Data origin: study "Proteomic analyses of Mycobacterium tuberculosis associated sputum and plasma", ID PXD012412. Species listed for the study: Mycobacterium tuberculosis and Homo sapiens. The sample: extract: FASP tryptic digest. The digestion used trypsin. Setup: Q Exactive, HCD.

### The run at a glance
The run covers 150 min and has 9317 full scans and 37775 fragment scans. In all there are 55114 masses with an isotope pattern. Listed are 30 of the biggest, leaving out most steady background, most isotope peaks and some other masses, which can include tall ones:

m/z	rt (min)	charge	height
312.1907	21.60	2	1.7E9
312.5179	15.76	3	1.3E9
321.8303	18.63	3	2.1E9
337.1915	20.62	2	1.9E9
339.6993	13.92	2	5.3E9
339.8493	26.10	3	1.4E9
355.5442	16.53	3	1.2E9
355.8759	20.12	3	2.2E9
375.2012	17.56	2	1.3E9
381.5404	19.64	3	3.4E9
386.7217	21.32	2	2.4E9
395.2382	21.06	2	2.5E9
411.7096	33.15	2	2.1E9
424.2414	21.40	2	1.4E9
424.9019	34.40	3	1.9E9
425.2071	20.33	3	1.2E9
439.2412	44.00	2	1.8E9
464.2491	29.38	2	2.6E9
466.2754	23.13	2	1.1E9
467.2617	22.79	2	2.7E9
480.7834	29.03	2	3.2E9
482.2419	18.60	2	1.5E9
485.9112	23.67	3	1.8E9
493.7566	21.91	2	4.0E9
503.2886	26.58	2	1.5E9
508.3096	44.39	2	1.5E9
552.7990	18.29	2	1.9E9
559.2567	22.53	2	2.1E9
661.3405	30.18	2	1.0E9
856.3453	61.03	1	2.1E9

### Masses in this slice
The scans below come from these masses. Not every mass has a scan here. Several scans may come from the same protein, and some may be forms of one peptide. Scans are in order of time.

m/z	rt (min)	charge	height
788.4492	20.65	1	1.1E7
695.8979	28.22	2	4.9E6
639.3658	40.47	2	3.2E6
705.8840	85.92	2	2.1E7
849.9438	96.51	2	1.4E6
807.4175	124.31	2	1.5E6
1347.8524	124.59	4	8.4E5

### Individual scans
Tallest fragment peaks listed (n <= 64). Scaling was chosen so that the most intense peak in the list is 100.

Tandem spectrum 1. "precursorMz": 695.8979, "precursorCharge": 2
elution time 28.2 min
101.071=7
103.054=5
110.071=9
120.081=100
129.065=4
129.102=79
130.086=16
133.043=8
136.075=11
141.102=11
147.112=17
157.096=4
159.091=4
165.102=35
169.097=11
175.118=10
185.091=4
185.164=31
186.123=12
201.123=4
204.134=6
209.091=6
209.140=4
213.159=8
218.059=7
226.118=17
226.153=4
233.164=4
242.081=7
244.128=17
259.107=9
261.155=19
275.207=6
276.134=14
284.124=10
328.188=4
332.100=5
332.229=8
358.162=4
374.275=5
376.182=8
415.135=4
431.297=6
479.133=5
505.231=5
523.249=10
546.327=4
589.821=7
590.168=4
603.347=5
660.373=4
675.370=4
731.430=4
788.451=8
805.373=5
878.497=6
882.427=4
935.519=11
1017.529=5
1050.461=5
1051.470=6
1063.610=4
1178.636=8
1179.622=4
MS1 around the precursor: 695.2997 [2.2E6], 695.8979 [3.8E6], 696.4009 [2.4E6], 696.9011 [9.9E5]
Fragment assignments: [(147.112, "y1"), (275.207, "y2"), (374.275, "y3"), (546.327, "y4"), (675.370, "y5"), (788.451, "y6"), (935.519, "y7"), (1063.610, "y8"), (1178.636, "y9"), (589.821, "y9^2"), (213.159, "b2"), (328.188, "b3"), (603.347, "b5"), (1017.529, "b8"), (129.102, "y1-H2O"), (130.086, "y1-NH3"), (185.164, "a2"), (120.081, "immonium F")]
Best match: LVDKFLED[Carbamidomethyl]VKK
Estimated probability: 60%
Competing matches: LVDKFLE[Carbamidomethyl]DVKK 10%; LVDKFLEDVK[Carbamidomethyl]K 5%; none of these 25%

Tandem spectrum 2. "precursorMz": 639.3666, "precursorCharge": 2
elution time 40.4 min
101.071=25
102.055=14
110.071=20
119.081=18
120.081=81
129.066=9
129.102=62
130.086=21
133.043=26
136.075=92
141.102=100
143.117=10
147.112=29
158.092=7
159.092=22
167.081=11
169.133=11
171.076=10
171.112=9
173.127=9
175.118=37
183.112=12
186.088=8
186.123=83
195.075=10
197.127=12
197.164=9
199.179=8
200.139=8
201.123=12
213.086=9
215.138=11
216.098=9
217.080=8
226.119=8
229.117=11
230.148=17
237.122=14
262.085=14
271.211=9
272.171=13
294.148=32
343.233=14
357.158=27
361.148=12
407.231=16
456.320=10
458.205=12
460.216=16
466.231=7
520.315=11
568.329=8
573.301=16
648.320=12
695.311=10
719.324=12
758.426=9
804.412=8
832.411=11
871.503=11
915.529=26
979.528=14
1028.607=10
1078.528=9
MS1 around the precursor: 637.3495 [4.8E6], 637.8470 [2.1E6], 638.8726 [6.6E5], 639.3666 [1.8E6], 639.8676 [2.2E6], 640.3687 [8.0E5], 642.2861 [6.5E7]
Fragment assignments: [(147.112, "y1"), (294.148, "y2"), (407.231, "y3"), (520.315, "y4"), (979.528, "y8"), (758.426, "b6"), (871.503, "b7"), (129.102, "y1-H2O"), (130.086, "y1-NH3"), (230.148, "y2-CH4SO"), (343.233, "y3-CH4SO"), (456.320, "y4-CH4SO"), (915.529, "y8-CH4SO"), (1028.607, "y9-CH4SO"), (271.211, "a2"), (159.092, "immonium W")]
Best match: K[Carbamidomethyl]LSSWVLLM[Oxidation]K
Estimated probability: 50%
Competing matches: [Carbamidomethyl]-KLSSWVLLM[Oxidation]K 40%

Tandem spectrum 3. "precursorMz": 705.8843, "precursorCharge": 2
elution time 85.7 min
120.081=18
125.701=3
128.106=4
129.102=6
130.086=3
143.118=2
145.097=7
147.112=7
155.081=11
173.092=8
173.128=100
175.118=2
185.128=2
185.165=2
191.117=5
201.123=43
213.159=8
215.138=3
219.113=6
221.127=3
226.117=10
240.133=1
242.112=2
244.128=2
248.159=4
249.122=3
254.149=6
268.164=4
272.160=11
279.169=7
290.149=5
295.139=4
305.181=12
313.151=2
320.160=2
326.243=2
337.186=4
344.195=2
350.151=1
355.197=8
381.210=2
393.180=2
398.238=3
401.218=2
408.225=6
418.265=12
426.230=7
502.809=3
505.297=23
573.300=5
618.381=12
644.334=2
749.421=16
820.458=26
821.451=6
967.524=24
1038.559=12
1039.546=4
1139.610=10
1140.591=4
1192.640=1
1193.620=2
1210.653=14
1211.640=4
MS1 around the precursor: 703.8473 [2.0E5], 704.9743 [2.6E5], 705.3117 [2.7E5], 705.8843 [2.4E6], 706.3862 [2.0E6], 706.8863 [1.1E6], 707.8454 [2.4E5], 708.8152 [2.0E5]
Fragment assignments: [(147.112, "y1"), (248.159, "y2"), (305.181, "y3"), (418.265, "y4"), (505.297, "y5"), (618.381, "y6"), (749.421, "y7"), (820.458, "y8"), (967.524, "y9"), (1038.559, "y10"), (1139.610, "y11"), (1210.653, "y12"), (201.123, "b2"), (272.160, "b3"), (129.102, "y1-H2O"), (130.086, "y1-NH3"), (1192.640, "y12-H2O"), (1193.620, "y12-NH3"), (254.149, "b3-H2O"), (355.197, "b4-H2O"), (426.230, "b5-H2O"), (573.300, "b6-H2O"), (644.334, "b7-H2O"), (173.128, "a2"), (145.097, "internal-AT-CO"), (155.081, "internal-AT-H2O"), (173.092, "internal-AT"), (185.128, "internal-IA"), (191.117, "internal-AF-CO"), (219.113, "internal-AF"), (226.117, "internal-ATA-H2O"), (244.128, "internal-ATA"), (290.149, "internal-AFA"), (320.160, "internal-TAF"), (350.151, "internal-FAM"), (120.081, "immonium F")]
Best match: SIATAFAMLSLGTK
Estimated probability: 99%
Competing matches: n/a

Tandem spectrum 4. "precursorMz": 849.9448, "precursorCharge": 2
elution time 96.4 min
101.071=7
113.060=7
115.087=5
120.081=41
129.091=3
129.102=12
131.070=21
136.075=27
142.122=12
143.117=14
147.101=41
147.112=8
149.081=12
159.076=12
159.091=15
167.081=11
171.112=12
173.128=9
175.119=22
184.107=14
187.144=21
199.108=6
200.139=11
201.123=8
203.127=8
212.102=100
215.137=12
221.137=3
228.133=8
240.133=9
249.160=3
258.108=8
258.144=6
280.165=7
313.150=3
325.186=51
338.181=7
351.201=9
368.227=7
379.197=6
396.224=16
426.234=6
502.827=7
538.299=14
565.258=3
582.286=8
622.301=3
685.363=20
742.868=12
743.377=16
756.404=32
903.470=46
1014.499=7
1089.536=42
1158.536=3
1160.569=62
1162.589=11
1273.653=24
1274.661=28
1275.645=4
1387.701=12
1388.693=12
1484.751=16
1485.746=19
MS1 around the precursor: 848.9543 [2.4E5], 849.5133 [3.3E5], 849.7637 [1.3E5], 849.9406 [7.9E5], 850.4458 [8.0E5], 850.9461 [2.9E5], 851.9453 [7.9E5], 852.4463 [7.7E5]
Fragment assignments: [(175.119, "y1"), (338.181, "y2"), (538.299, "y4"), (685.363, "y5"), (756.404, "y6"), (903.470, "y7"), (1089.536, "y8"), (1160.569, "y9"), (1273.653, "y10"), (1387.701, "y11"), (1484.751, "y12"), (215.137, "b2"), (426.234, "b4"), (187.144, "a2"), (171.112, "internal-TP-CO"), (173.128, "internal-SL-CO"), (184.107, "internal-PN-CO"), (199.108, "internal-TP"), (200.139, "internal-NL-CO"), (201.123, "internal-SL"), (212.102, "internal-PN"), (228.133, "internal-NL"), (258.108, "internal-AE[Carbamidomethyl]"), (313.150, "internal-TPN"), (325.186, "internal-PNL"), (396.224, "internal-PNLA"), (582.286, "internal-PNLAE[Carbamidomethyl]"), (120.081, "immonium F"), (136.075, "immonium Y"), (1274.661, "y10+i"), (1388.693, "y11+i"), (1485.746, "y12+i")]
Best match: ITPNLAE[Carbamidomethyl]FAFSLYR
Estimated probability: 90%
Competing matches: n/a

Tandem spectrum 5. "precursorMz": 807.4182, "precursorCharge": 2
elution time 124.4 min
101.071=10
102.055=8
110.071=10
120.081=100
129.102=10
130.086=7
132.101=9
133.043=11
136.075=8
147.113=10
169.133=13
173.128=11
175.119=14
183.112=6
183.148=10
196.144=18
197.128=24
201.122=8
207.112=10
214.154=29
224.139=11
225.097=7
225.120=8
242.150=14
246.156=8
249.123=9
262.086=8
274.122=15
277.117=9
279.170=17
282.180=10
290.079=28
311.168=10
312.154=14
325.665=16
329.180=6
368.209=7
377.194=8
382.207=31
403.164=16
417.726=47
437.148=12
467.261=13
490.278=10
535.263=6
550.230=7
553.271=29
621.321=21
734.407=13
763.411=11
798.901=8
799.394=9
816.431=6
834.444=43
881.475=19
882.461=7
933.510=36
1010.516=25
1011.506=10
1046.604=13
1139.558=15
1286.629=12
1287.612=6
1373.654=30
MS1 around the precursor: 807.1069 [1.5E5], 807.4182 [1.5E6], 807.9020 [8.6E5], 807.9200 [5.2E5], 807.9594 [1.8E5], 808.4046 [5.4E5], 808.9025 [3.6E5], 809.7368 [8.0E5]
Fragment assignments: [(132.101, "y1"), (279.170, "y2"), (225.097, "b2"), (553.271, "b5"), (763.411, "b7"), (382.207, "b7^2"), (834.444, "b8"), (417.726, "b8^2"), (933.510, "b9"), (467.261, "b9^2"), (1046.604, "b10"), (550.230, "y4-H2O"), (535.263, "b5-H2O"), (816.431, "b8-H2O"), (798.901, "prec-NH3^2"), (173.128, "internal-SI-CO"), (183.112, "internal-SI-H2O"), (201.122, "internal-SI"), (249.123, "internal-EF-CO"), (262.086, "internal-C[Carbamidomethyl]E-CO"), (274.122, "internal-LC[Carbamidomethyl]"), (277.117, "internal-EF"), (282.180, "internal-PLA"), (290.079, "internal-C[Carbamidomethyl]E"), (311.168, "internal-ITN-H2O"), (329.180, "internal-ITN"), (403.164, "internal-LC[Carbamidomethyl]E"), (437.148, "internal-C[Carbamidomethyl]EF"), (102.055, "immonium E"), (110.071, "immonium H"), (120.081, "immonium F"), (133.043, "immonium C(cam)")]
Best match: HSITNPLAVLC[Carbamidomethyl]EFI
Estimated probability: 99%
Competing matches: n/a

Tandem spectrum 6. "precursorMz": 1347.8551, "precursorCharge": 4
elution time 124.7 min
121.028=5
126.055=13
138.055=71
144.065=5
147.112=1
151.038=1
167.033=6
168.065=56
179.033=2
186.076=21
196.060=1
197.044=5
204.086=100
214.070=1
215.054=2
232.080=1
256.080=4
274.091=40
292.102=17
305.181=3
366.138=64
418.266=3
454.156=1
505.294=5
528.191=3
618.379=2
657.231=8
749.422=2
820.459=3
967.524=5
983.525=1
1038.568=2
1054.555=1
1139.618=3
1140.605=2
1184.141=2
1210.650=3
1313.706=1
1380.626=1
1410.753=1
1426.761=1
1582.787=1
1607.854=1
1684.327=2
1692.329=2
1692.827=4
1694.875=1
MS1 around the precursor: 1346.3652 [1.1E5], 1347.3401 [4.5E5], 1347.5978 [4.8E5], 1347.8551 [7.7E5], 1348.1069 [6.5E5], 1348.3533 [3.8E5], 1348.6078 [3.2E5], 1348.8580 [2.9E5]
Fragment assignments: none
Best match: unknown

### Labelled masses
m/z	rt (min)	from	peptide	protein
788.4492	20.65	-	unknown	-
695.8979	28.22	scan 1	LVDKFLED[Carbamidomethyl]VKK (uncertain)	SERPINA1, if the peptide is right
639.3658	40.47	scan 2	K[Carbamidomethyl]LSSWVLLM[Oxidation]K (site uncertain)	SERPINA1
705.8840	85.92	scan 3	SIATAFAMLSLGTK	SERPINA1
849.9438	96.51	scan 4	ITPNLAE[Carbamidomethyl]FAFSLYR	SERPINA1
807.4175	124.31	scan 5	HSITNPLAVLC[Carbamidomethyl]EFI	APOB
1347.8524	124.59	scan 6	unknown	-

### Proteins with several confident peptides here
- Scans 2, 3 and 4: 3 peptides of Alpha-1-antitrypsin (SERPINA1, P01009). These scans cover residues 50-63, 80-93 and 258-267 of its 418 residues. Scan 1 may belong here too.